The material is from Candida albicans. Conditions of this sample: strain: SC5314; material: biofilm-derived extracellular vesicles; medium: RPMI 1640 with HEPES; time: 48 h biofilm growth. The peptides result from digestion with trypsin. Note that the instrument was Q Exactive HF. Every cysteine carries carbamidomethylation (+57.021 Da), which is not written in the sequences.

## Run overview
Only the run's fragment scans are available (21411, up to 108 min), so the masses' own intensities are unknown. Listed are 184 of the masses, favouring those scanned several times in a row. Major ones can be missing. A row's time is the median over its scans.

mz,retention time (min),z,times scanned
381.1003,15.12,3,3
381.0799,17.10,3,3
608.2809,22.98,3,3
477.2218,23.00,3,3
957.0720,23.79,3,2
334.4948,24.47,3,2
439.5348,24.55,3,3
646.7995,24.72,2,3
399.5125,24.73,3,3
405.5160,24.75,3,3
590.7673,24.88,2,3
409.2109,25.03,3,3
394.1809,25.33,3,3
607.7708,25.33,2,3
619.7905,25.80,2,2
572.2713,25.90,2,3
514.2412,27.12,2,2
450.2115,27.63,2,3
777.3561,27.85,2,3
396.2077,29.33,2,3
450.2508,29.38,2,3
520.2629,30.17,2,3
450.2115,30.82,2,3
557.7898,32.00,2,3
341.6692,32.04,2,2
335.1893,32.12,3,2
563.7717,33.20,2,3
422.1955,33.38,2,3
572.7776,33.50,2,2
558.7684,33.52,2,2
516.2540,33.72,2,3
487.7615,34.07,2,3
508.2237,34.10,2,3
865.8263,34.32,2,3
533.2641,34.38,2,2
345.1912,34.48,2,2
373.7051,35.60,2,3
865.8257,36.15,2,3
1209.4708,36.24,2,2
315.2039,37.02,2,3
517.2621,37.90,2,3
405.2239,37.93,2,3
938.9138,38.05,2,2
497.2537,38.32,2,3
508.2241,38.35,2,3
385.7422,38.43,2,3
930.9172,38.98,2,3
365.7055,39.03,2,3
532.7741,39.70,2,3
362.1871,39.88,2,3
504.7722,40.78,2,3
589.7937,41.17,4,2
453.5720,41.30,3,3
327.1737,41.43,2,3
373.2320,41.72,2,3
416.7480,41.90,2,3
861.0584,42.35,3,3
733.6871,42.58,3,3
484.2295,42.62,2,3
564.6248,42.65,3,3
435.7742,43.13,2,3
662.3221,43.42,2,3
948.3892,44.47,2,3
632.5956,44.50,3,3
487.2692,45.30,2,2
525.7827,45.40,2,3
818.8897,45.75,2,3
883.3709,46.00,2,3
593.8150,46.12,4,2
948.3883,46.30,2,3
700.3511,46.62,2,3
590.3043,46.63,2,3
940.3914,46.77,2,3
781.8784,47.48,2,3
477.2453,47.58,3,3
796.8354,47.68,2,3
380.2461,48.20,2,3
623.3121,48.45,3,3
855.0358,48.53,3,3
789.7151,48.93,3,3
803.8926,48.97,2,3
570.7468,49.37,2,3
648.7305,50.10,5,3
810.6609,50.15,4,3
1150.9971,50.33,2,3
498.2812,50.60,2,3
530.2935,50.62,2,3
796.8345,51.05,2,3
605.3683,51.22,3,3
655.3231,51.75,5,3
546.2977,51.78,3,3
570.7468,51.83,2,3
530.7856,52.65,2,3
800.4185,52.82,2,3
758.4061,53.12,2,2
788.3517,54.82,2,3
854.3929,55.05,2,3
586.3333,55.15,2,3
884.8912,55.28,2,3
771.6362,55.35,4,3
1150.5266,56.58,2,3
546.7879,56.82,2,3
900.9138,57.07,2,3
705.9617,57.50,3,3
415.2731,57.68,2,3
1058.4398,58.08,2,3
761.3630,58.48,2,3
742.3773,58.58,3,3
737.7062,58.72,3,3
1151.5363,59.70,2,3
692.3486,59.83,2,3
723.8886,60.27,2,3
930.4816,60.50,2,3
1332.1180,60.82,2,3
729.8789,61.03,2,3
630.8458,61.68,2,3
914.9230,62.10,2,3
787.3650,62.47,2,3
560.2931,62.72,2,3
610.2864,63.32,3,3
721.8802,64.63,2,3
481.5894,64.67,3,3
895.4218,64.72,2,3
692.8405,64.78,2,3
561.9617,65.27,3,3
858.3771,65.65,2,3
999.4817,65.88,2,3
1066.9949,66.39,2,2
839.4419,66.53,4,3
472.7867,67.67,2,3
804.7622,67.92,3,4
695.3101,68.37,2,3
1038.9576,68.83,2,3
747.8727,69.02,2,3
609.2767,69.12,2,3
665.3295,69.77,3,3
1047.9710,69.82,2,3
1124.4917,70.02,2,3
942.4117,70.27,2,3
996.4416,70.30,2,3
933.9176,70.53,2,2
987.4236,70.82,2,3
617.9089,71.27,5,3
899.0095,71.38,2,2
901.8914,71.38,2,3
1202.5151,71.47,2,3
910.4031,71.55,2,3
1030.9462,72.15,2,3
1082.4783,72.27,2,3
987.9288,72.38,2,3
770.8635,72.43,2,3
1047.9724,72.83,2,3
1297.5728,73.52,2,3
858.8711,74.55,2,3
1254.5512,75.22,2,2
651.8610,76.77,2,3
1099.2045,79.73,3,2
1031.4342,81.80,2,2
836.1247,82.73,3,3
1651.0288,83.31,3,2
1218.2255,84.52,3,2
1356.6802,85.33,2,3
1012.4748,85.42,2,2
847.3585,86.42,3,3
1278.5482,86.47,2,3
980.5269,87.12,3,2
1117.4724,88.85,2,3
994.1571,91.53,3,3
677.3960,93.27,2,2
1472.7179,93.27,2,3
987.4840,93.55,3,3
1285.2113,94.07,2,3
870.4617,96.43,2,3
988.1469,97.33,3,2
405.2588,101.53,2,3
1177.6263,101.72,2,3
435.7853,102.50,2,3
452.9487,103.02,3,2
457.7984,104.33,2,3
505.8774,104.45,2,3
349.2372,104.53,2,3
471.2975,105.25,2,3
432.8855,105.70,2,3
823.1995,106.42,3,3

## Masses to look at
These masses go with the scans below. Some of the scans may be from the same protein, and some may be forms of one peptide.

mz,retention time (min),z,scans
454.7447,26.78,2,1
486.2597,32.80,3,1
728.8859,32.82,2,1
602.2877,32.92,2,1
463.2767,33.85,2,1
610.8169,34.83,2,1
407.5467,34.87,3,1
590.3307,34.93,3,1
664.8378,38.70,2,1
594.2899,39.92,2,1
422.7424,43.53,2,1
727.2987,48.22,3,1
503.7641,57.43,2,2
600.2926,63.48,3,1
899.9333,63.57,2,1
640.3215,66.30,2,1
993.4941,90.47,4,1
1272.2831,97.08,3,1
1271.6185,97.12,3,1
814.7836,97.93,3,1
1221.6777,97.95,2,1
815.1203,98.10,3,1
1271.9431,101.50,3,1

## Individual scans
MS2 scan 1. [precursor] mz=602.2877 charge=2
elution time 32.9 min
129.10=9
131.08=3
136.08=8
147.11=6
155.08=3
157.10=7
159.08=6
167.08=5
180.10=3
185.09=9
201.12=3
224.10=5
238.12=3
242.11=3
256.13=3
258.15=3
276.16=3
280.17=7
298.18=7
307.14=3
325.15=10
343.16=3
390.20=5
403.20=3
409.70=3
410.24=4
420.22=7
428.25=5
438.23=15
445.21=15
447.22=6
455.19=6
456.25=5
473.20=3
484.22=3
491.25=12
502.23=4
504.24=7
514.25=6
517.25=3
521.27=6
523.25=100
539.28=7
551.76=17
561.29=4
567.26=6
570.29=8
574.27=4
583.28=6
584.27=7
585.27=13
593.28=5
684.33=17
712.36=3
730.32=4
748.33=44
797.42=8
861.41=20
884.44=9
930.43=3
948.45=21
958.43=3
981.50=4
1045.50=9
Annotated peaks:
- y1 +K, 147.11
- y2 +E, 276.16
- y3 +N, 390.20
- y4 +G, 447.22
- y5 +G, 504.24
- y7 +M[Oxidation]P, 748.33
- y8 +L, 861.41
- y9 +S, 948.45
- y10 +P, 1045.50
- y10++, 523.25
- y11++ +G, 551.76
- b2 +TG, 159.08
- b3 +P, 256.13
- b4 +S, 343.16
- b5 +L, 456.25
- y1-H2O, 129.10
- y2-H2O, 258.15
- y6-H2O, 583.28
- y6-NH3, 584.27
- y7-CH4SO, 684.33
- y7-H2O, 730.32
- y8-CH4SO, 797.42
- y9-CH4SO, 884.44
- y9-H2O, 930.43
- y10-CH4SO, 981.50
- y10-CH4SO++, 491.25
- y10-H2O++, 514.25
- b3-H2O, 238.12
- b4-H2O, 325.15
- b5-H2O, 438.23
- b6-CH4SO, 539.28
- b6-H2O, 585.27
- a2, 131.08
- a5, 428.25
- precursor-CH4SO++, 570.29
- precursor-H2O++, 593.28
- GP internal, 155.08
- PS-CO internal, 157.10
- PS-H2O internal, 167.08
- PS internal, 185.09
- SL internal, 201.12
- GPS-H2O internal, 224.10
- GPS internal, 242.11
- PSL-H2O internal, 280.17
- PSL internal, 298.18
- PSLM[Oxidation] internal, 445.21
- PGGNE internal, 455.19
Best candidate: TGPSLM[Oxidation]PGGNEK 99%

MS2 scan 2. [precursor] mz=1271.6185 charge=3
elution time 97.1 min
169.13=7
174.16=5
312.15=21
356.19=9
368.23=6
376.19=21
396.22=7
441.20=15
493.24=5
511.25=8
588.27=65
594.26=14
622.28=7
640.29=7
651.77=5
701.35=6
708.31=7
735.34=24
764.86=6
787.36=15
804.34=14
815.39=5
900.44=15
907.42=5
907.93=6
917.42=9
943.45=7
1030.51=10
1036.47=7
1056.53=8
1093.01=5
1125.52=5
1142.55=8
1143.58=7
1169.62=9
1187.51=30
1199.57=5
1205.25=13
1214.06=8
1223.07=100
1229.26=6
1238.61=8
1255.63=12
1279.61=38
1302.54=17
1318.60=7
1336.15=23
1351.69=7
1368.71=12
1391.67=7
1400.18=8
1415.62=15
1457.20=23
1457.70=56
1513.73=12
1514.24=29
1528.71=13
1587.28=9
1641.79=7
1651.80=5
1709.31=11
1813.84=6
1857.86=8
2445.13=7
Annotated peaks:
- y3 +SNR, 376.19
- y5 +PD, 588.27
- y6 +F, 735.34
- y11, 1187.51
- y11++, 594.26
- y12 +D, 1302.54
- y12++, 651.77
- y13 +I, 1415.62
- y13++, 708.31
- y14 +I, 1528.71
- y14++, 764.86
- y15 +I, 1641.79
- y17 +GD, 1813.84
- y17++, 907.42
- y19++ +EE, 1036.47
- y20++ +L, 1093.01
- y22 +PY, 2445.13
- y22++, 1223.07
- y23++ +L, 1279.61
- y24++ +L, 1336.15
- y25++ +Q, 1400.18
- y26++ +N, 1457.20
- y27++ +I, 1513.73
- y28++ +F, 1587.28
- y29++ +E, 1651.80
- y30++ +D, 1709.31
- y32+++ +PV, 1205.25
- b5, 396.22
- b6 +D, 511.25
- b7 +E, 640.29
- b8 +F, 787.36
- b9 +I, 900.44
- b11 +NQ, 1142.55
- b12 +L, 1255.63
- b13 +L, 1368.71
- y22-H2O++, 1214.06
- y25-NH3++, 1391.67
- b6-H2O, 493.24
- b7-H2O, 622.28
- b11-NH3, 1125.52
- b12-NH3, 1238.61
- b13-NH3, 1351.69
- a5, 368.23
- PVD internal, 312.15
- INQ internal, 356.19
- PVDE internal, 441.20
- PVDEFI internal, 701.35
- y17++ M+1, 907.93
- y26++ M+1, 1457.70
- y27++ M+1, 1514.24
Best candidate: AGAPVDEFINQLLPYLEEGDIIIDGGNSHFPDSNR 99%

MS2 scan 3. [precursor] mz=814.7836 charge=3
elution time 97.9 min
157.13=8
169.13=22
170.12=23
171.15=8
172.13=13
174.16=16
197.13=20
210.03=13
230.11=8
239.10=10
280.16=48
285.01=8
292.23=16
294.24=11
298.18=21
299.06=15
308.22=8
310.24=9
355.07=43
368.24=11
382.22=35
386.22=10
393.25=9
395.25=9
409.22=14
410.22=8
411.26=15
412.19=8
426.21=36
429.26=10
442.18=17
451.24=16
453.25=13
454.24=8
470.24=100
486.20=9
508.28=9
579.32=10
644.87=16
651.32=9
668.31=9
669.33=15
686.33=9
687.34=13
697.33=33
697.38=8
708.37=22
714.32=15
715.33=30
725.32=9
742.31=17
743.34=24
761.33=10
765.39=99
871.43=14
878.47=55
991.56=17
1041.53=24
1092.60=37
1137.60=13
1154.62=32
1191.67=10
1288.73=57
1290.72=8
Annotated peaks:
- y3 +FSR, 409.22
- y4 +V, 508.28
- y5 +A, 579.32
- y6 +E, 708.37
- y7 +G, 765.39
- y8 +I, 878.47
- y9 +L, 991.56
- y10 +T, 1092.60
- y11 +V, 1191.67
- y12 +P, 1288.73
- y12++, 644.87
- b8, 871.43
- b10 +LG, 1041.53
- b11 +I, 1154.62
- b11-NH3, 1137.60
- PVT-H2O internal, 280.16
- PVT internal, 298.18
- IPVT internal, 411.26
Best candidate: WTAVNALDLGIPVTLIGEAVFSR 99%

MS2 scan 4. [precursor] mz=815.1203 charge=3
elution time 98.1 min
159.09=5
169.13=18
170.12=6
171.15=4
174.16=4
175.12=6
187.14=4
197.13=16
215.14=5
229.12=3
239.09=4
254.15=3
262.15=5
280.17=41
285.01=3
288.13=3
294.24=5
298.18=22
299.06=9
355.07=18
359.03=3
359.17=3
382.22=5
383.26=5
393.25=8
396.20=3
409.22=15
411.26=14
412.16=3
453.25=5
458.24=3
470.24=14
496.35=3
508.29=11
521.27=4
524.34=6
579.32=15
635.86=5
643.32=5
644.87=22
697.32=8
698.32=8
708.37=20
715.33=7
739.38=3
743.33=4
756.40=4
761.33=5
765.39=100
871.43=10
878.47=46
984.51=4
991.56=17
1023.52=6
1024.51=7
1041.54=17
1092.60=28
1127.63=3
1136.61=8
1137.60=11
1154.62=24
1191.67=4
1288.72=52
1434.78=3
Annotated peaks:
- y1 +R, 175.12
- y2 +S, 262.15
- y3 +F, 409.22
- y4 +V, 508.29
- y5 +A, 579.32
- y6 +E, 708.37
- y7 +G, 765.39
- y8 +I, 878.47
- y9 +L, 991.56
- y10 +T, 1092.60
- y11 +V, 1191.67
- y12 +P, 1288.72
- y12++, 644.87
- b2 +WT, 288.13
- b3 +A, 359.17
- b4 +V, 458.24
- b6 +NA, 643.32
- b7 +L, 756.40
- b8 +D, 871.43
- b9 +L, 984.51
- b10 +G, 1041.54
- b11 +I, 1154.62
- y12-H2O++, 635.86
- b7-NH3, 739.38
- b10-H2O, 1023.52
- b10-NH3, 1024.51
- b11-H2O, 1136.61
- b11-NH3, 1137.60
- PV-CO internal, 169.13
- TL-CO internal, 187.14
- PV internal, 197.13
- TL internal, 215.14
- LD internal, 229.12
- PVT-H2O internal, 280.17
- PVT internal, 298.18
- IPVT internal, 411.26
- PVTLI internal, 524.34
- imm. W, 159.09
Best candidate: WTAVNALDLGIPVTLIGEAVFSR selected as M+1 99%

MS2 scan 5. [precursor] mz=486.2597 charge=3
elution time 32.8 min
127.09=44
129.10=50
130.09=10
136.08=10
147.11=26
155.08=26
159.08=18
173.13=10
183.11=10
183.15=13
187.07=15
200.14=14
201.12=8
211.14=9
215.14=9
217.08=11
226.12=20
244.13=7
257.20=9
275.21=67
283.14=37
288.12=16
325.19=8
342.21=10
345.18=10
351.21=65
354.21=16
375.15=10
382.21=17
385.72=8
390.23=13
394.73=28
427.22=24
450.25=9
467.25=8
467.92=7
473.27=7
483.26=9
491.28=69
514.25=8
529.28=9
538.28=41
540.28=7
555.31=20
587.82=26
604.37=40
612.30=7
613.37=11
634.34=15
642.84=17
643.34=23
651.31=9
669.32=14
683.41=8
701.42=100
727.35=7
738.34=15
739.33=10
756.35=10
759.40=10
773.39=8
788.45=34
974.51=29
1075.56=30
Annotated peaks:
- y1 +K, 147.11
- y2 +K, 275.21
- y3 +D, 390.23
- y4 +T, 491.28
- y5 +I, 604.37
- y6 +P, 701.42
- y6++, 351.21
- y7 +S, 788.45
- y7++, 394.73
- y9 +GE, 974.51
- y10 +T, 1075.56
- y10++, 538.28
- y11++ +V, 587.82
- y13+++ +PQ, 467.25
- b2 +GP, 155.08
- b3 +Q, 283.14
- b4 +V, 382.21
- b5 +T, 483.26
- b6 +G, 540.28
- b7 +E, 669.32
- b8 +S, 756.35
- y1-H2O, 129.10
- y1-NH3, 130.09
- y2-H2O, 257.20
- y4-H2O, 473.27
- y6-H2O, 683.41
- y6-H2O++, 342.21
- y7-H2O++, 385.72
- y8-H2O++, 450.25
- y10-H2O++, 529.28
- y12-H2O++, 642.84
- y12-NH3++, 643.34
- b7-H2O, 651.31
- b8-H2O, 738.34
- a2, 127.09
- a4, 354.21
- TG internal, 159.08
- VT-CO internal, 173.13
- VT-H2O internal, 183.11
- PI-CO internal, 183.15
- GE internal, 187.07
- VT internal, 201.12
- PI internal, 211.14
- IT internal, 215.14
- ES internal, 217.08
- PQ internal, 226.12
- DK internal, 244.13
- TGE internal, 288.12
- PQV internal, 325.19
- TDK internal, 345.18
- TGES internal, 375.15
- ESPI internal, 427.22
- PITDK internal, 555.31
- PQVTGE internal, 612.30
Best candidate: GPQVTGESPITDKK 98%

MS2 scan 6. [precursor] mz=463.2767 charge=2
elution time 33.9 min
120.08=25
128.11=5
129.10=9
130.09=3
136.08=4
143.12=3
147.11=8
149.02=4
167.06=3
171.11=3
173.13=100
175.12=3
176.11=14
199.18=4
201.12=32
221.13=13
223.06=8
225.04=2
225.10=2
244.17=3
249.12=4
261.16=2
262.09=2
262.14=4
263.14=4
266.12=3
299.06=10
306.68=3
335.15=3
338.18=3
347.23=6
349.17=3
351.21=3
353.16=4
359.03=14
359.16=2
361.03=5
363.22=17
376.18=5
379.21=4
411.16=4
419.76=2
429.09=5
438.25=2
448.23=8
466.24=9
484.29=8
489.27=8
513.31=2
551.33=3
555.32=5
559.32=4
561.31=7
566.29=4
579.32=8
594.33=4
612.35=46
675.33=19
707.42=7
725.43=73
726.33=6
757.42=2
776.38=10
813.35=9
Annotated peaks:
- y1 +K, 147.11
- y3 +SI, 347.23
- y4 +H, 484.29
- y5 +A, 555.32
- y6 +G, 612.35
- y6++, 306.68
- y7 +L, 725.43
- y7++, 363.22
- y8++ +I, 419.76
- b2 +SI, 201.12
- b6, 579.32
- y1-H2O, 129.10
- y1-NH3, 130.09
- y6-H2O, 594.33
- y7-H2O, 707.42
- b6-H2O, 561.31
- a2, 173.13
- a6, 551.33
- LG-CO internal, 143.12
- LG internal, 171.11
- HS internal, 225.10
- GAH internal, 266.12
- HSI internal, 338.18
- GAHS internal, 353.16
- LGAH internal, 379.21
Best candidate: SILGAHSIK 99%

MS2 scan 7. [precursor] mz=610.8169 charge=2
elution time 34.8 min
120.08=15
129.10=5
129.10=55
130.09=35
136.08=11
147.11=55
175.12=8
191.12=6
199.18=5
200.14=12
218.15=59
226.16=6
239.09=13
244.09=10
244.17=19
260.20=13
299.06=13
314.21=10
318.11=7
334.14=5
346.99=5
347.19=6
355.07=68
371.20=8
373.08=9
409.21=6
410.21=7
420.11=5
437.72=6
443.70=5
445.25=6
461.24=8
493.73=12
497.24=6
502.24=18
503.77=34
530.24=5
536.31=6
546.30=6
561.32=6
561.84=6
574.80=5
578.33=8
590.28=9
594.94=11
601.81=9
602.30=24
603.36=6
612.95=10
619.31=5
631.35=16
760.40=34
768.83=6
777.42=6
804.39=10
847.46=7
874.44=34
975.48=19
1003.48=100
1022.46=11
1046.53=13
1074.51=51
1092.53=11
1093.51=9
Annotated peaks:
- y1 +K, 147.11
- y2 +A, 218.15
- y3 +E, 347.19
- y4 +N, 461.24
- y5 +E, 590.28
- y8++ +RFL, 503.77
- b3 +VDR, 371.20
- b5 +FL, 631.35
- b6 +E, 760.40
- b7 +N, 874.44
- b7++, 437.72
- b8 +E, 1003.48
- b8++, 502.24
- b9 +A, 1074.51
- y1-H2O, 129.10
- y1-NH3, 130.09
- y2-H2O, 200.14
- b8-NH3++, 493.73
- a5, 603.36
- a8, 975.48
- a9, 1046.53
- precursor-H2O++, 601.81
- precursor-NH3++, 602.30
- EN internal, 244.09
- RFLE internal, 546.30
- imm. F, 120.08
Best candidate: VDRFLENEAK 99%

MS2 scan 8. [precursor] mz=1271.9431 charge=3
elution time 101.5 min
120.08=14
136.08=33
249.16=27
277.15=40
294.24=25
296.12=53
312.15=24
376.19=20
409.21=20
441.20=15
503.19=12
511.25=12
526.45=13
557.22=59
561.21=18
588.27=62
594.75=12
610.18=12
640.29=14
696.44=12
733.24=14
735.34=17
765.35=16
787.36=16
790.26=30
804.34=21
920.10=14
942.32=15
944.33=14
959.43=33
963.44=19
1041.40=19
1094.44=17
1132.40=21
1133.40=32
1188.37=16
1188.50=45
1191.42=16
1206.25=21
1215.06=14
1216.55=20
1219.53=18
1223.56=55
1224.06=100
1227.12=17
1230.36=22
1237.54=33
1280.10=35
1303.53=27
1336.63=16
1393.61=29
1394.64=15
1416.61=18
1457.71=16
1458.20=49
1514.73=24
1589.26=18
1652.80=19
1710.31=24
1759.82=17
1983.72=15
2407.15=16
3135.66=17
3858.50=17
Compared with scan 2, this peptide measures about 0.97 Da heavier. The peaks in common include scan 2's b6, b7, b8, y3, y5 and y6. Moved by the same mass, divided by the ion's charge: that scan's y11 to 1188.50, y11++ to 594.75, y12 to 1303.53, y13 to 1416.61, y14++ to 765.35.
Annotated peaks:
- y3 +SNR, 376.19
- y5 +PD, 588.27
- y6 +F, 735.34
- y8 +SH, 959.43
- y11 +GGN[Deamidated], 1188.50
- y11++, 594.75
- y12 +D, 1303.53
- y13 +I, 1416.61
- y14++ +I, 765.35
- y22++, 1223.56
- y23++ +L, 1280.10
- y24++ +L, 1336.63
- y26++ +NQ, 1457.71
- b6, 511.25
- b7 +E, 640.29
- b8 +F, 787.36
- y18-H2O++, 963.44
- y22-NH3++, 1215.06
- PVD internal, 312.15
- PVDE internal, 441.20
- imm. F, 120.08
- imm. Y, 136.08
- y22++ M+1, 1224.06
Best candidate: AGAPVDEFINQLLPYLEEGDIIIDGGN[Deamidated]SHFPDSNR 85%

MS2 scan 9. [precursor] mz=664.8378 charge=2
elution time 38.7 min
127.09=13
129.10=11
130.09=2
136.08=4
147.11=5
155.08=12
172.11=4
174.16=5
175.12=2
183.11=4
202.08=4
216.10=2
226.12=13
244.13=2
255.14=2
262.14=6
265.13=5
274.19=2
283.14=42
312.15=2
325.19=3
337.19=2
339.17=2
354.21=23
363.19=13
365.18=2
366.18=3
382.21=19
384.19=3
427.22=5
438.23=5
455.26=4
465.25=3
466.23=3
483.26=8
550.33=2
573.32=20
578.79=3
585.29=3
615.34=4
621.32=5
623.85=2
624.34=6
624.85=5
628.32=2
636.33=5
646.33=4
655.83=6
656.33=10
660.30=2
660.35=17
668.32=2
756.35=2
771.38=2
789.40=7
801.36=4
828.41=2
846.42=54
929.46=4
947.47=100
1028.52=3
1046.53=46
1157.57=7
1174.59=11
Relative to scan 5, this peptide measures about 128.10 Da lighter. The peaks in common include scan 5's b2, b3, b4, b5, b8 and y1. Shifted by that mass: scan 5's y3 to 262.14 (y2 here), y4 to 363.19 (y3 here), y6 to 573.32 (y5 here), y7 to 660.35 (y6 here), y9 to 846.42 (y8 here).
Annotated peaks:
- y1 +K, 147.11
- y2 +D, 262.14
- y3 +T, 363.19
- y5 +PI, 573.32
- y6 +S, 660.35
- y7 +E, 789.40
- y8 +G, 846.42
- y9 +T, 947.47
- y10 +V, 1046.53
- y11 +Q, 1174.59
- y12++ +P, 636.33
- b2 +GP, 155.08
- b3 +Q, 283.14
- b4 +V, 382.21
- b5 +T, 483.26
- b8 +GES, 756.35
- y1-H2O, 129.10
- y1-NH3, 130.09
- y2-H2O, 244.13
- y7-H2O, 771.38
- y8-H2O, 828.41
- y9-H2O, 929.46
- y10-H2O, 1028.52
- y11-NH3, 1157.57
- y11-H2O++, 578.79
- b3-H2O, 265.13
- b4-NH3, 365.18
- b5-H2O, 465.25
- b5-NH3, 466.23
- a2, 127.09
- a3, 255.14
- a4, 354.21
- a5, 455.26
- precursor-H2O++, 655.83
- PQ internal, 226.12
- PQV internal, 325.19
- ESPI internal, 427.22
Best candidate: GPQVTGESPITDK 99%

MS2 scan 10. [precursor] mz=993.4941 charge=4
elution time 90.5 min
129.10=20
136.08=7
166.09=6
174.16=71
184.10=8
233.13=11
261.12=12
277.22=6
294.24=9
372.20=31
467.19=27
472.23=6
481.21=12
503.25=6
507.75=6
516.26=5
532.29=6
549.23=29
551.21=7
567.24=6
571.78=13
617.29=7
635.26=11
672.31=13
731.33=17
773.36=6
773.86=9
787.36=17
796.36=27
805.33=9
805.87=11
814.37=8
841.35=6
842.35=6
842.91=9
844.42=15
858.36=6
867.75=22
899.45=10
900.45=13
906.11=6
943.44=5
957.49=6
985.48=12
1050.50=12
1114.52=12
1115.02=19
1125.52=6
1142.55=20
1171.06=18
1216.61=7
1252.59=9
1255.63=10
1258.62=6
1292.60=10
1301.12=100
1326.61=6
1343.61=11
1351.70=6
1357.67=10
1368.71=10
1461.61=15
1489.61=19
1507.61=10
Annotated peaks:
- y4, 532.29
- y12, 1343.61
- y12++, 672.31
- y15++ +IID, 842.91
- y16++ +I, 899.45
- y18++ +GD, 985.48
- y20++ +EE, 1114.52
- y21++ +L, 1171.06
- y22++ +Y, 1252.59
- y23++ +P, 1301.12
- y23+++, 867.75
- y24++ +L, 1357.67
- b8, 787.36
- b9 +I, 900.45
- b11 +NQ, 1142.55
- b12 +L, 1255.63
- b13 +L, 1368.71
- y23-NH3++, 1292.60
- b11-NH3, 1125.52
- b13-NH3, 1351.70
- imm. Y, 136.08
- y20++ M+1, 1115.02
Best candidate: AGAPVDEFINQLLPYLEEGDIIIDGGNSHFPDSNRR selected as M+2 90%

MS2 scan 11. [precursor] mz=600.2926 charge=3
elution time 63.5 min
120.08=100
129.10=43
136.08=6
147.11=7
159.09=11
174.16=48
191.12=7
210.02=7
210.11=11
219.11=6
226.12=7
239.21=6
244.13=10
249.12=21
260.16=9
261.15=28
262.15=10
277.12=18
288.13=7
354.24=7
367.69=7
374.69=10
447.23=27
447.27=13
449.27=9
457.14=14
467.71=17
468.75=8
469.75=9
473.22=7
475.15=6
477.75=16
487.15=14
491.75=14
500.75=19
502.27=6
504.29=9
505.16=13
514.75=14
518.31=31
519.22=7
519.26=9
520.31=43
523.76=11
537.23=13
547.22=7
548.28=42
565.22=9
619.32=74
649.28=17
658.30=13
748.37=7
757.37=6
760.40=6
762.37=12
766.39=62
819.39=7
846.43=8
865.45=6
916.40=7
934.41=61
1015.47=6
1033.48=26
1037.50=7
Annotated peaks:
- y1 +K, 147.11
- y2 +N, 261.15
- y3 +W, 447.23
- y4 +T, 548.28
- y5 +A, 619.32
- y6 +F, 766.39
- y7 +V, 865.45
- y9 +GD, 1037.50
- b2 +FE, 277.12
- b5 +DKE, 649.28
- b6 +I, 762.37
- b7 +G, 819.39
- b8 +D, 934.41
- b8++, 467.71
- b9 +V, 1033.48
- y1-H2O, 129.10
- y2-NH3, 244.13
- y6-H2O, 748.37
- y6-H2O++, 374.69
- b8-H2O, 916.40
- b9-H2O, 1015.47
- a2, 249.12
- FA-CO internal, 191.12
- FA internal, 219.11
- TW internal, 288.13
- ATWN internal, 473.22
- imm. F, 120.08
- imm. W, 159.09
Best candidate: FEDKEIGDVFATWNK 99%

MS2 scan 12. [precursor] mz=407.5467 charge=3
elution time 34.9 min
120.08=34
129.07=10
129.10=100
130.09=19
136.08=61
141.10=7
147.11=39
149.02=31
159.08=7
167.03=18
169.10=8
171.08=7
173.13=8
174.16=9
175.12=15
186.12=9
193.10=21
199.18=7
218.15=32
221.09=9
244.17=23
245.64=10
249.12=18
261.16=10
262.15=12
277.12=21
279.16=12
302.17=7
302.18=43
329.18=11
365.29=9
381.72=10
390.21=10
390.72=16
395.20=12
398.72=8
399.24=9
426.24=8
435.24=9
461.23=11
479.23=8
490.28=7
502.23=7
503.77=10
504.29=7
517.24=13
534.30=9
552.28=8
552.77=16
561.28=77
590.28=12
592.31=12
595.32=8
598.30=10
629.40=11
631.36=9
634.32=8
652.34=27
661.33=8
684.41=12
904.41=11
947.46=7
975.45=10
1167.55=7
Same neutral mass as scan 7, at another charge and at about the same time. Shared peaks include that scan's b5, y1, y2, y4, y5 and y8++.
Annotated peaks:
- y1 +K, 147.11
- y2 +A, 218.15
- y4 +NE, 461.23
- y5 +E, 590.28
- y8++ +RFL, 503.77
- y9++ +D, 561.28
- b5, 631.36
- y1-H2O, 129.10
- y1-NH3, 130.09
- y3-H2O, 329.18
- y9-H2O++, 552.28
- y9-NH3++, 552.77
- imm. F, 120.08
Best candidate: VDRFLENEAK 99%

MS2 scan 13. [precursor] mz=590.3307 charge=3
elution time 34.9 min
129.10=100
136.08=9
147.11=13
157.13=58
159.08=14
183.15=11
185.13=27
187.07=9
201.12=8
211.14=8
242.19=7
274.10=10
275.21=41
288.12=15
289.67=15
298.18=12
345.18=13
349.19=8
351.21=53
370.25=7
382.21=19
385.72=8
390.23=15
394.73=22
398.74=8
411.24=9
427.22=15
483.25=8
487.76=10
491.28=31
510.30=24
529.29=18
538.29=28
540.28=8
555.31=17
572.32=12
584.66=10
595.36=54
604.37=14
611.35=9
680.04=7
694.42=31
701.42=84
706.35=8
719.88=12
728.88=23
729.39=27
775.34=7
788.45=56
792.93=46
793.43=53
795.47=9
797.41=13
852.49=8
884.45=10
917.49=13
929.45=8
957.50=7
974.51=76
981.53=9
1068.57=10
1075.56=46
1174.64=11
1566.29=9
Against scan 5, this peptide measures about 312.21 Da heavier. The peaks in common include that scan's y5, y6, y6++, y7, y7++, y9, y10 and y10++. Moved by the same mass: scan 5's b3 to 595.36 (b6 here), b4 to 694.42 (b7 here), b5 to 795.47 (b8 here), b6 to 852.49 (b9 here), b7 to 981.53 (b10 here).
Annotated peaks:
- y1 +K, 147.11
- y2 +K, 275.21
- y3 +D, 390.23
- y4 +T, 491.28
- y5 +I, 604.37
- y6 +P, 701.42
- y6++, 351.21
- y7 +S, 788.45
- y7++, 394.73
- y8 +E, 917.49
- y9 +G, 974.51
- y9++, 487.76
- y10 +T, 1075.56
- y10++, 538.29
- y11 +V, 1174.64
- y14++ +GPQ, 728.88
- y15++ +K, 792.93
- b2 +AL, 185.13
- b4 +KG, 370.25
- b6 +PQ, 595.36
- b6++, 298.18
- b7 +V, 694.42
- b8 +T, 795.47
- b9 +G, 852.49
- b10 +E, 981.53
- b11 +S, 1068.57
- y1-H2O, 129.10
- y7-H2O++, 385.72
- y14-H2O++, 719.88
- b6-NH3++, 289.67
- a2, 157.13
- precursor-NH3+++, 584.66
- TG internal, 159.08
- PI-CO internal, 183.15
- GE internal, 187.07
- VT internal, 201.12
- PI internal, 211.14
- LK internal, 242.19
- GES internal, 274.10
- TGE internal, 288.12
- TDK internal, 345.18
- GPQV internal, 382.21
- KGPQ internal, 411.24
- ESPI internal, 427.22
- PQVTG internal, 483.25
- PITDK internal, 555.31
- y14++ M+1, 729.39
- y15++ M+1, 793.43
Best candidate: ALKGPQVTGESPITDKK 99%

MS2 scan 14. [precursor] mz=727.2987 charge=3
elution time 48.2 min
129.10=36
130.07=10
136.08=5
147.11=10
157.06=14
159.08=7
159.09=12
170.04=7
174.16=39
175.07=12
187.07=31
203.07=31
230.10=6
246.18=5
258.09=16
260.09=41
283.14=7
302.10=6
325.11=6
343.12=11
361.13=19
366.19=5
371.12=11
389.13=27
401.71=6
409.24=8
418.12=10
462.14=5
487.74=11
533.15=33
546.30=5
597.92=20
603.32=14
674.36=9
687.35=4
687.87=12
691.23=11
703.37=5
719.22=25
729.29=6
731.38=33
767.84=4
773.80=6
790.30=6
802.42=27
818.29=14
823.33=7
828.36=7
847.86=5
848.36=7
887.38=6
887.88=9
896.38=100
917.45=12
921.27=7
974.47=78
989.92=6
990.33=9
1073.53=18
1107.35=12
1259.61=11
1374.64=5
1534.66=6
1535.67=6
Annotated peaks:
- y1 +K, 147.11
- y2 +V, 246.18
- y3 +Y, 409.24
- y4 +H, 546.30
- y5 +G, 603.32
- y6 +A, 674.36
- y7 +G, 731.38
- y7++, 366.19
- y8 +A, 802.42
- y8++, 401.71
- y9 +D, 917.45
- y10 +G, 974.47
- y10++, 487.74
- y11 +V, 1073.53
- y12 +W, 1259.61
- y13 +D, 1374.64
- y14 +C, 1534.66
- y14++, 767.84
- y15++ +C, 847.86
- y16++ +P, 896.38
- b2 +SD, 203.07
- b3 +G, 260.09
- b4 +E, 389.13
- b8, 921.27
- b9 +W, 1107.35
- y1-H2O, 129.10
- b4-H2O, 371.12
- a2, 175.07
- a4, 361.13
- GE-CO internal, 159.08
- GE internal, 187.07
- PC-CO internal, 230.10
- PC internal, 258.09
- DGE internal, 302.10
- PCC internal, 418.12
- CDW internal, 462.14
- PCCD internal, 533.15
- PCCDW internal, 719.22
- PCCDWV internal, 818.29
- imm. Y, 136.08
- imm. W, 159.09
- y15++ M+1, 848.36
- y14 M+1, 1535.67
Best candidate: SDGEPCCDWVGDAGAGHYVK 99%

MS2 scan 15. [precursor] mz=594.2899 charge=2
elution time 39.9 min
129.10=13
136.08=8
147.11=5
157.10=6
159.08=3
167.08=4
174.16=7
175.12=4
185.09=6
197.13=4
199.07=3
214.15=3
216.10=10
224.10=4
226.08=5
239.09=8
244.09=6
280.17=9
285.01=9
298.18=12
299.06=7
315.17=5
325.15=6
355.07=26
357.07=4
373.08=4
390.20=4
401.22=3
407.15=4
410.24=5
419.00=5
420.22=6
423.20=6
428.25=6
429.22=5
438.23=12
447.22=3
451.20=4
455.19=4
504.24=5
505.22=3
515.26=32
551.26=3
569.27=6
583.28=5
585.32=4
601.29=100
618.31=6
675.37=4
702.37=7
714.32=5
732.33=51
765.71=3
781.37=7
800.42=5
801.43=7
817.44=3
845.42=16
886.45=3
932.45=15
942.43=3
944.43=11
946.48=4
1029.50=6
Against scan 1, this peptide measures about 16.00 Da lighter. Shared peaks include scan 1's b2, y1, y3, y4 and y5. Shifted by that mass, divided by the ion's charge: that scan's y7 to 732.33, y8 to 845.42, y9 to 932.45, y10 to 1029.50, y10++ to 515.26.
Annotated peaks:
- y1 +K, 147.11
- y3 +NE, 390.20
- y4 +G, 447.22
- y5 +G, 504.24
- y6 +P, 601.29
- y7 +M, 732.33
- y8 +L, 845.42
- y9 +S, 932.45
- y10 +P, 1029.50
- y10++, 515.26
- b2 +TG, 159.08
- y1-H2O, 129.10
- y6-H2O, 583.28
- y7-H2O, 714.32
- b4-H2O, 325.15
- b5-H2O, 438.23
- b6-H2O, 569.27
- PS-CO internal, 157.10
- PS-H2O internal, 167.08
- PS internal, 185.09
- NE-CO internal, 216.10
- NE-H2O internal, 226.08
- NE internal, 244.09
- PSL-H2O internal, 280.17
- PSL internal, 298.18
- PSLM internal, 429.22
- PGGNE internal, 455.19
Best candidate: TGPSLMPGGNEK 99%

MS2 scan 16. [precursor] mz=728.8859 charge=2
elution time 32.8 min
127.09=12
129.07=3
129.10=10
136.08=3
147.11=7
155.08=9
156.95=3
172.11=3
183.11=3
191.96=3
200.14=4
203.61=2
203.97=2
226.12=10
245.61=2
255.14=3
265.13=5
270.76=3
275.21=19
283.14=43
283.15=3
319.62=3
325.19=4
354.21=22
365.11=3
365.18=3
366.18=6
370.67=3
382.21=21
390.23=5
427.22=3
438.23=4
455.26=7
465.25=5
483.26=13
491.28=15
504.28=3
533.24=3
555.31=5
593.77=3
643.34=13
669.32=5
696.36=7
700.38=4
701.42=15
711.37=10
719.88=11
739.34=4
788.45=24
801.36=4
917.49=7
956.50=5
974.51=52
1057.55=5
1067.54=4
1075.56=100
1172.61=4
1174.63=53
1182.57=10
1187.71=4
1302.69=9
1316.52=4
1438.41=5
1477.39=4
Same neutral mass as scan 5, in a different charge state and at about the same time. Shared peaks include scan 5's y1, y2, y3, y4, y6, y7, y9 and y10.
Annotated peaks:
- y1 +K, 147.11
- y2 +K, 275.21
- y3 +D, 390.23
- y4 +T, 491.28
- y6 +PI, 701.42
- y7 +S, 788.45
- y8 +E, 917.49
- y9 +G, 974.51
- y10 +T, 1075.56
- y11 +V, 1174.63
- y12 +Q, 1302.69
- y13++ +P, 700.38
- b2 +GP, 155.08
- b3 +Q, 283.14
- b4 +V, 382.21
- b5 +T, 483.26
- b7 +GE, 669.32
- b11, 1067.54
- b12 +D, 1182.57
- y1-H2O, 129.10
- y9-H2O, 956.50
- y10-H2O, 1057.55
- y12-NH3++, 643.34
- b3-H2O, 265.13
- b4-NH3, 365.18
- b5-H2O, 465.25
- a2, 127.09
- a3, 255.14
- a4, 354.21
- a5, 455.26
- precursor-H2O++, 719.88
- PQ internal, 226.12
- PQV internal, 325.19
- ESPI internal, 427.22
- PITDK internal, 555.31
Best candidate: GPQVTGESPITDKK 99%

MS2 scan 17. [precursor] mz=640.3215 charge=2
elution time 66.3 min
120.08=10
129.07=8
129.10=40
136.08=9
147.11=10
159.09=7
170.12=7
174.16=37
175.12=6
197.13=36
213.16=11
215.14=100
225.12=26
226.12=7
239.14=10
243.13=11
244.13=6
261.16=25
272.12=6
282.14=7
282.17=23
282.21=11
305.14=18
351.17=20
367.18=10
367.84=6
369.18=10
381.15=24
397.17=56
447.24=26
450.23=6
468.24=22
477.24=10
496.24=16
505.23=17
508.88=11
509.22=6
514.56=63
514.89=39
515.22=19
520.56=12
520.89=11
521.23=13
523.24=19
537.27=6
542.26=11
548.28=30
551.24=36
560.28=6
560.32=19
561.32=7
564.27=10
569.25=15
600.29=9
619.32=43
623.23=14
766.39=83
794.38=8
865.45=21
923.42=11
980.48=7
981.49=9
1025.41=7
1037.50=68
Relative to scan 11, the neutral mass is about 519.23 Da lighter. Recurring here: scan 11's y1, y2, y3, y4, y5, y6, y7 and y9. Shifted by that mass: scan 11's b6 to 243.13 (b2 here).
Annotated peaks:
- y1 +K, 147.11
- y2 +N, 261.16
- y3 +W, 447.24
- y4 +T, 548.28
- y5 +A, 619.32
- y6 +F, 766.39
- y7 +V, 865.45
- y8 +D, 980.48
- y9 +G, 1037.50
- b2 +EI, 243.13
- y1-H2O, 129.10
- y2-NH3, 244.13
- b2-H2O, 225.12
- b3-H2O, 282.14
- b4-H2O, 397.17
- b5-H2O, 496.24
- a2, 215.14
- GDV internal, 272.12
- imm. F, 120.08
- imm. W, 159.09
Best candidate: EIGDVFATWNK 99%

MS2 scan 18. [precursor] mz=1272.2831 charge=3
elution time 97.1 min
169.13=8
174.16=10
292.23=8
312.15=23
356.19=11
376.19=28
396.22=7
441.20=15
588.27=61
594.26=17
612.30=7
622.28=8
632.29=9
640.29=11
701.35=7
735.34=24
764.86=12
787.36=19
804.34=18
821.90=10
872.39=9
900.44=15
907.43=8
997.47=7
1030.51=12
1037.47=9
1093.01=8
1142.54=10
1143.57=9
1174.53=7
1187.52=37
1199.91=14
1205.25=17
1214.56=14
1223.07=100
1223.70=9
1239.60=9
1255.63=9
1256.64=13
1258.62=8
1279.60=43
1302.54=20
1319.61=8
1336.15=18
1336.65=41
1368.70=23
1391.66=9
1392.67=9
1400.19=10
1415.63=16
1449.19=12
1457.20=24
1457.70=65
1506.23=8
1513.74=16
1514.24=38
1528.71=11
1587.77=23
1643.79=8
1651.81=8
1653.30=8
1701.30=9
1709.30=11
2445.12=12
Annotated peaks:
- y3 +SNR, 376.19
- y5 +PD, 588.27
- y6 +F, 735.34
- y7 +H, 872.39
- y11, 1187.52
- y11++, 594.26
- y12 +D, 1302.54
- y13 +I, 1415.63
- y14 +I, 1528.71
- y14++, 764.86
- y20++, 1093.01
- y21++ +Y, 1174.53
- y22 +P, 2445.12
- y22++, 1223.07
- y23++ +L, 1279.60
- y24++ +L, 1336.15
- y25++ +Q, 1400.19
- y26++ +N, 1457.20
- y27++ +I, 1513.74
- y29++ +EF, 1651.81
- y30++ +D, 1709.30
- y32+++ +PV, 1205.25
- b5, 396.22
- b7 +DE, 640.29
- b8 +F, 787.36
- b9 +I, 900.44
- b11 +NQ, 1142.54
- b12 +L, 1255.63
- b13 +L, 1368.70
- y22-NH3++, 1214.56
- y25-NH3++, 1391.66
- b7-H2O, 622.28
- b31-NH3++, 1653.30
- a7, 612.30
- PVD internal, 312.15
- INQ internal, 356.19
- PVDE internal, 441.20
- PYLEE internal, 632.29
- PVDEFI internal, 701.35
- b12 M+1, 1256.64
- y24++ M+1, 1336.65
- y26++ M+1, 1457.70
- y27++ M+1, 1514.24
Best candidate: AGAPVDEFINQLLPYLEEGDIIIDGGNSHFPDSNR selected as M+2 99%

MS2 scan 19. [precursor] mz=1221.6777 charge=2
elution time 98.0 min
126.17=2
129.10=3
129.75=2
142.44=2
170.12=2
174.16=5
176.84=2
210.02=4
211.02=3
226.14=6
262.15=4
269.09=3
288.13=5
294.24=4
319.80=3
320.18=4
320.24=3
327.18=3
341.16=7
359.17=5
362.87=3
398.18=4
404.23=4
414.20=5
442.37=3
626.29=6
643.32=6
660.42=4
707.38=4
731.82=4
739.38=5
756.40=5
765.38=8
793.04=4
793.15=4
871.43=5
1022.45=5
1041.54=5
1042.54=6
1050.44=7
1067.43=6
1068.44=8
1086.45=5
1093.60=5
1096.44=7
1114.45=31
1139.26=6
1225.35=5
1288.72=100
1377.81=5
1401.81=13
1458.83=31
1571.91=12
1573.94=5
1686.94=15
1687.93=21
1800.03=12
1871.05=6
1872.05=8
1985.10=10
The same neutral mass as scan 3, in a different charge state and at about the same time. The peaks in common include that scan's b8, b10, y7 and y12.
Annotated peaks:
- y2 +SR, 262.15
- y7, 765.38
- y12, 1288.72
- y13 +I, 1401.81
- y14 +G, 1458.83
- y15 +L, 1571.91
- y16 +D, 1686.94
- y17 +L, 1800.03
- y18 +A, 1871.05
- y19 +N, 1985.10
- b2 +WT, 288.13
- b3 +A, 359.17
- b6 +VNA, 643.32
- b7 +L, 756.40
- b8 +D, 871.43
- b10 +LG, 1041.54
- b3-H2O, 341.16
- b6-NH3, 626.29
- b7-NH3, 739.38
- NALD internal, 414.20
- b10 M+1, 1042.54
- y16 M+1, 1687.93
- y18 M+1, 1872.05
Best candidate: WTAVNALDLGIPVTLIGEAVFSR 99%

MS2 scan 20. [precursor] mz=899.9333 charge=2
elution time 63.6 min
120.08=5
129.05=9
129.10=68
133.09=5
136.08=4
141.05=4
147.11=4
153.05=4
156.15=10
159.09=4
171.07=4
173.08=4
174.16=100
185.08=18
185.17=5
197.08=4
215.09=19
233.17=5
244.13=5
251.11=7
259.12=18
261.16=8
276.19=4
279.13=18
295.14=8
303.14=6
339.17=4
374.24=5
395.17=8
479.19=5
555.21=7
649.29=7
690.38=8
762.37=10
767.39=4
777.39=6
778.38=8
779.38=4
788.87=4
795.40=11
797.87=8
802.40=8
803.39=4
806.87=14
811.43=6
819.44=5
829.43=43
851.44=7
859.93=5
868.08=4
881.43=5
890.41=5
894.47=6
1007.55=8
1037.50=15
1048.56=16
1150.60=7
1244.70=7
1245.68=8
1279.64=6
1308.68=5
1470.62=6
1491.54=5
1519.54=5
Same neutral mass as scan 11, at another charge and at about the same time. Recurring here: that scan's b5, b6, y1 and y2.
Annotated peaks:
- y1 +K, 147.11
- y2 +N, 261.16
- y10, 1150.60
- y11 +E, 1279.64
- b5, 649.29
- b6 +I, 762.37
- y1-H2O, 129.10
- y2-NH3, 244.13
- imm. F, 120.08
- imm. W, 159.09
Best candidate: FEDKEIGDVFATWNK 90%

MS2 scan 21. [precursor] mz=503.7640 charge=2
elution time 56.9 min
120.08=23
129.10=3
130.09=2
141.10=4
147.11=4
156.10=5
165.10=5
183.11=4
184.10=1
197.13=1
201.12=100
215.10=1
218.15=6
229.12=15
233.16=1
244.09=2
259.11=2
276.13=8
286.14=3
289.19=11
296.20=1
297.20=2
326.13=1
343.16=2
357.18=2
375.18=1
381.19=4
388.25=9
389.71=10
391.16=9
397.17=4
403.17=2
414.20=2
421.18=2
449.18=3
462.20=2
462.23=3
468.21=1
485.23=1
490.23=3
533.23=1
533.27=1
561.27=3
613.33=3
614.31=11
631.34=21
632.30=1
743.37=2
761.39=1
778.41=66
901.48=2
Annotated peaks:
- y1 +K, 147.11
- y2 +A, 218.15
- y3 +A, 289.19
- y4 +V, 388.25
- y6 +QD, 631.34
- y7 +F, 778.41
- y7++, 389.71
- b2 +DI, 229.12
- y1-H2O, 129.10
- y1-NH3, 130.09
- y6-H2O, 613.33
- y6-NH3, 614.31
- y7-NH3, 761.39
- y7-NH3++, 381.19
- a2, 201.12
- DV internal, 215.10
- QD internal, 244.09
- FQ internal, 276.13
- DVA internal, 286.14
- QDV internal, 343.16
- DVAA internal, 357.18
- FQD internal, 391.16
- QDVA internal, 414.20
- FQDV internal, 490.23
- imm. F, 120.08
Best candidate: DIFQDVAAK 95%

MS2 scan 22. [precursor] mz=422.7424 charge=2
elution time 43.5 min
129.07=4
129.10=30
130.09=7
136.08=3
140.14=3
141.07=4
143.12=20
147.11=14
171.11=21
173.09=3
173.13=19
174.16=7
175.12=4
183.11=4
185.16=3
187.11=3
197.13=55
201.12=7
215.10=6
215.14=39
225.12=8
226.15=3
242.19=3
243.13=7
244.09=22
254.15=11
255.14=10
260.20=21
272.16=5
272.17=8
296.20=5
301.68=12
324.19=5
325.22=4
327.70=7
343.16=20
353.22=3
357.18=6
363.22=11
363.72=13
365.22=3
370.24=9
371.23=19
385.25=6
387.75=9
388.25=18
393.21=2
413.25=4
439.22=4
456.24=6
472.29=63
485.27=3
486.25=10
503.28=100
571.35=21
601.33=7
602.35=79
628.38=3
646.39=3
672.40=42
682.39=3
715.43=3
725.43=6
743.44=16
Annotated peaks:
- y1 +K, 147.11
- y2 +L, 260.20
- y3 +Q, 388.25
- y4 +D, 503.28
- y5 +V, 602.35
- y5++, 301.68
- y6 +L, 715.43
- b2 +EL, 243.13
- y1-H2O, 129.10
- y1-NH3, 130.09
- y2-H2O, 242.19
- y3-H2O, 370.24
- y3-NH3, 371.23
- y4-H2O, 485.27
- y4-NH3, 486.25
- b2-H2O, 225.12
- b3-H2O, 324.19
- b4-H2O, 439.22
- a2, 215.14
- VDQ internal, 343.16
- DQL internal, 357.18
- LVDQ internal, 456.24
Best candidate: ELVDQLK 98%

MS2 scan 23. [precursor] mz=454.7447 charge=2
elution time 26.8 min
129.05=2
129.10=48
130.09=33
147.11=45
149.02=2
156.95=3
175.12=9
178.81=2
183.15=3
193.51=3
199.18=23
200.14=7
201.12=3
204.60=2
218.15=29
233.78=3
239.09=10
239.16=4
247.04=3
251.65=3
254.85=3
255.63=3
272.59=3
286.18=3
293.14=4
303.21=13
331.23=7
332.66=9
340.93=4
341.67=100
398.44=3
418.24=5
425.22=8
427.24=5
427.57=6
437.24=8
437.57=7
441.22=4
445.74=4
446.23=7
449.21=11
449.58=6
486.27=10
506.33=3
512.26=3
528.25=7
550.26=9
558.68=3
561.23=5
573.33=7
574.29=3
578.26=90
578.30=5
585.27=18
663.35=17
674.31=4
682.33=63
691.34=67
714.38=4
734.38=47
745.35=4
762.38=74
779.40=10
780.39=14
Annotated peaks:
- y1 +K, 147.11
- y2 +A, 218.15
- y3 +L, 331.23
- b3 +RYE, 449.21
- b4 +E, 578.26
- b5 +L, 691.34
- b6 +A, 762.38
- y1-H2O, 129.10
- y1-NH3, 130.09
- y2-H2O, 200.14
- y2-NH3, 201.12
- b4-NH3, 561.23
- b5-NH3, 674.31
- b6-NH3, 745.35
- a4, 550.26
- a5, 663.35
- a6, 734.38
- precursor-H2O++, 445.74
- precursor-NH3++, 446.23
Best candidate: RYEELAK 90%

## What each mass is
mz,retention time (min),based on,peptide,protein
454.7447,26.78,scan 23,RYEELAK,DOR14
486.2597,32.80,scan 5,GPQVTGESPITDKK,DOR14
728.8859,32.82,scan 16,GPQVTGESPITDKK,DOR14
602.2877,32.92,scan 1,TGPSLM[Oxidation]PGGNEK,DOR14
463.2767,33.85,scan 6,SILGAHSIK,DOR14
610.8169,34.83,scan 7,VDRFLENEAK,DOR14
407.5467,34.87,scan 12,VDRFLENEAK,DOR14
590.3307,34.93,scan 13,ALKGPQVTGESPITDKK,DOR14
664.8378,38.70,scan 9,GPQVTGESPITDK,DOR14
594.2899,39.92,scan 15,TGPSLMPGGNEK,DOR14
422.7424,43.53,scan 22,ELVDQLK,DOR14
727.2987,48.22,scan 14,SDGEPCCDWVGDAGAGHYVK,DOR14
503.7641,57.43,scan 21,DIFQDVAAK,a variant or close relative of DOR14
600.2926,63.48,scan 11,FEDKEIGDVFATWNK,DOR14
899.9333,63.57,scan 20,FEDKEIGDVFATWNK,DOR14
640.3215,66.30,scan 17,EIGDVFATWNK,DOR14
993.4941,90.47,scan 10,AGAPVDEFINQLLPYLEEGDIIIDGGNSHFPDSNRR selected as M+2,DOR14
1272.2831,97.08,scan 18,AGAPVDEFINQLLPYLEEGDIIIDGGNSHFPDSNR selected as M+2,DOR14
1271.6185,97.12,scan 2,AGAPVDEFINQLLPYLEEGDIIIDGGNSHFPDSNR,DOR14
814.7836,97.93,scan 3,WTAVNALDLGIPVTLIGEAVFSR,DOR14
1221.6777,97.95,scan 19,WTAVNALDLGIPVTLIGEAVFSR,DOR14
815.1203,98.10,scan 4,WTAVNALDLGIPVTLIGEAVFSR selected as M+1,DOR14
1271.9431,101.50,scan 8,AGAPVDEFINQLLPYLEEGDIIIDGGN[Deamidated]SHFPDSNR,DOR14

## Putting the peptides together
- Scans 1, 2, 3, 4, 5, 6, 7, 8, 9, 10, 11, 12, 13, 14, 15, 16, 17, 18, 19, 20, 21, 22 and 23: 15 peptides of 6-phosphogluconate dehydrogenase, decarboxylating (DOR14, O13287) or of its close relatives.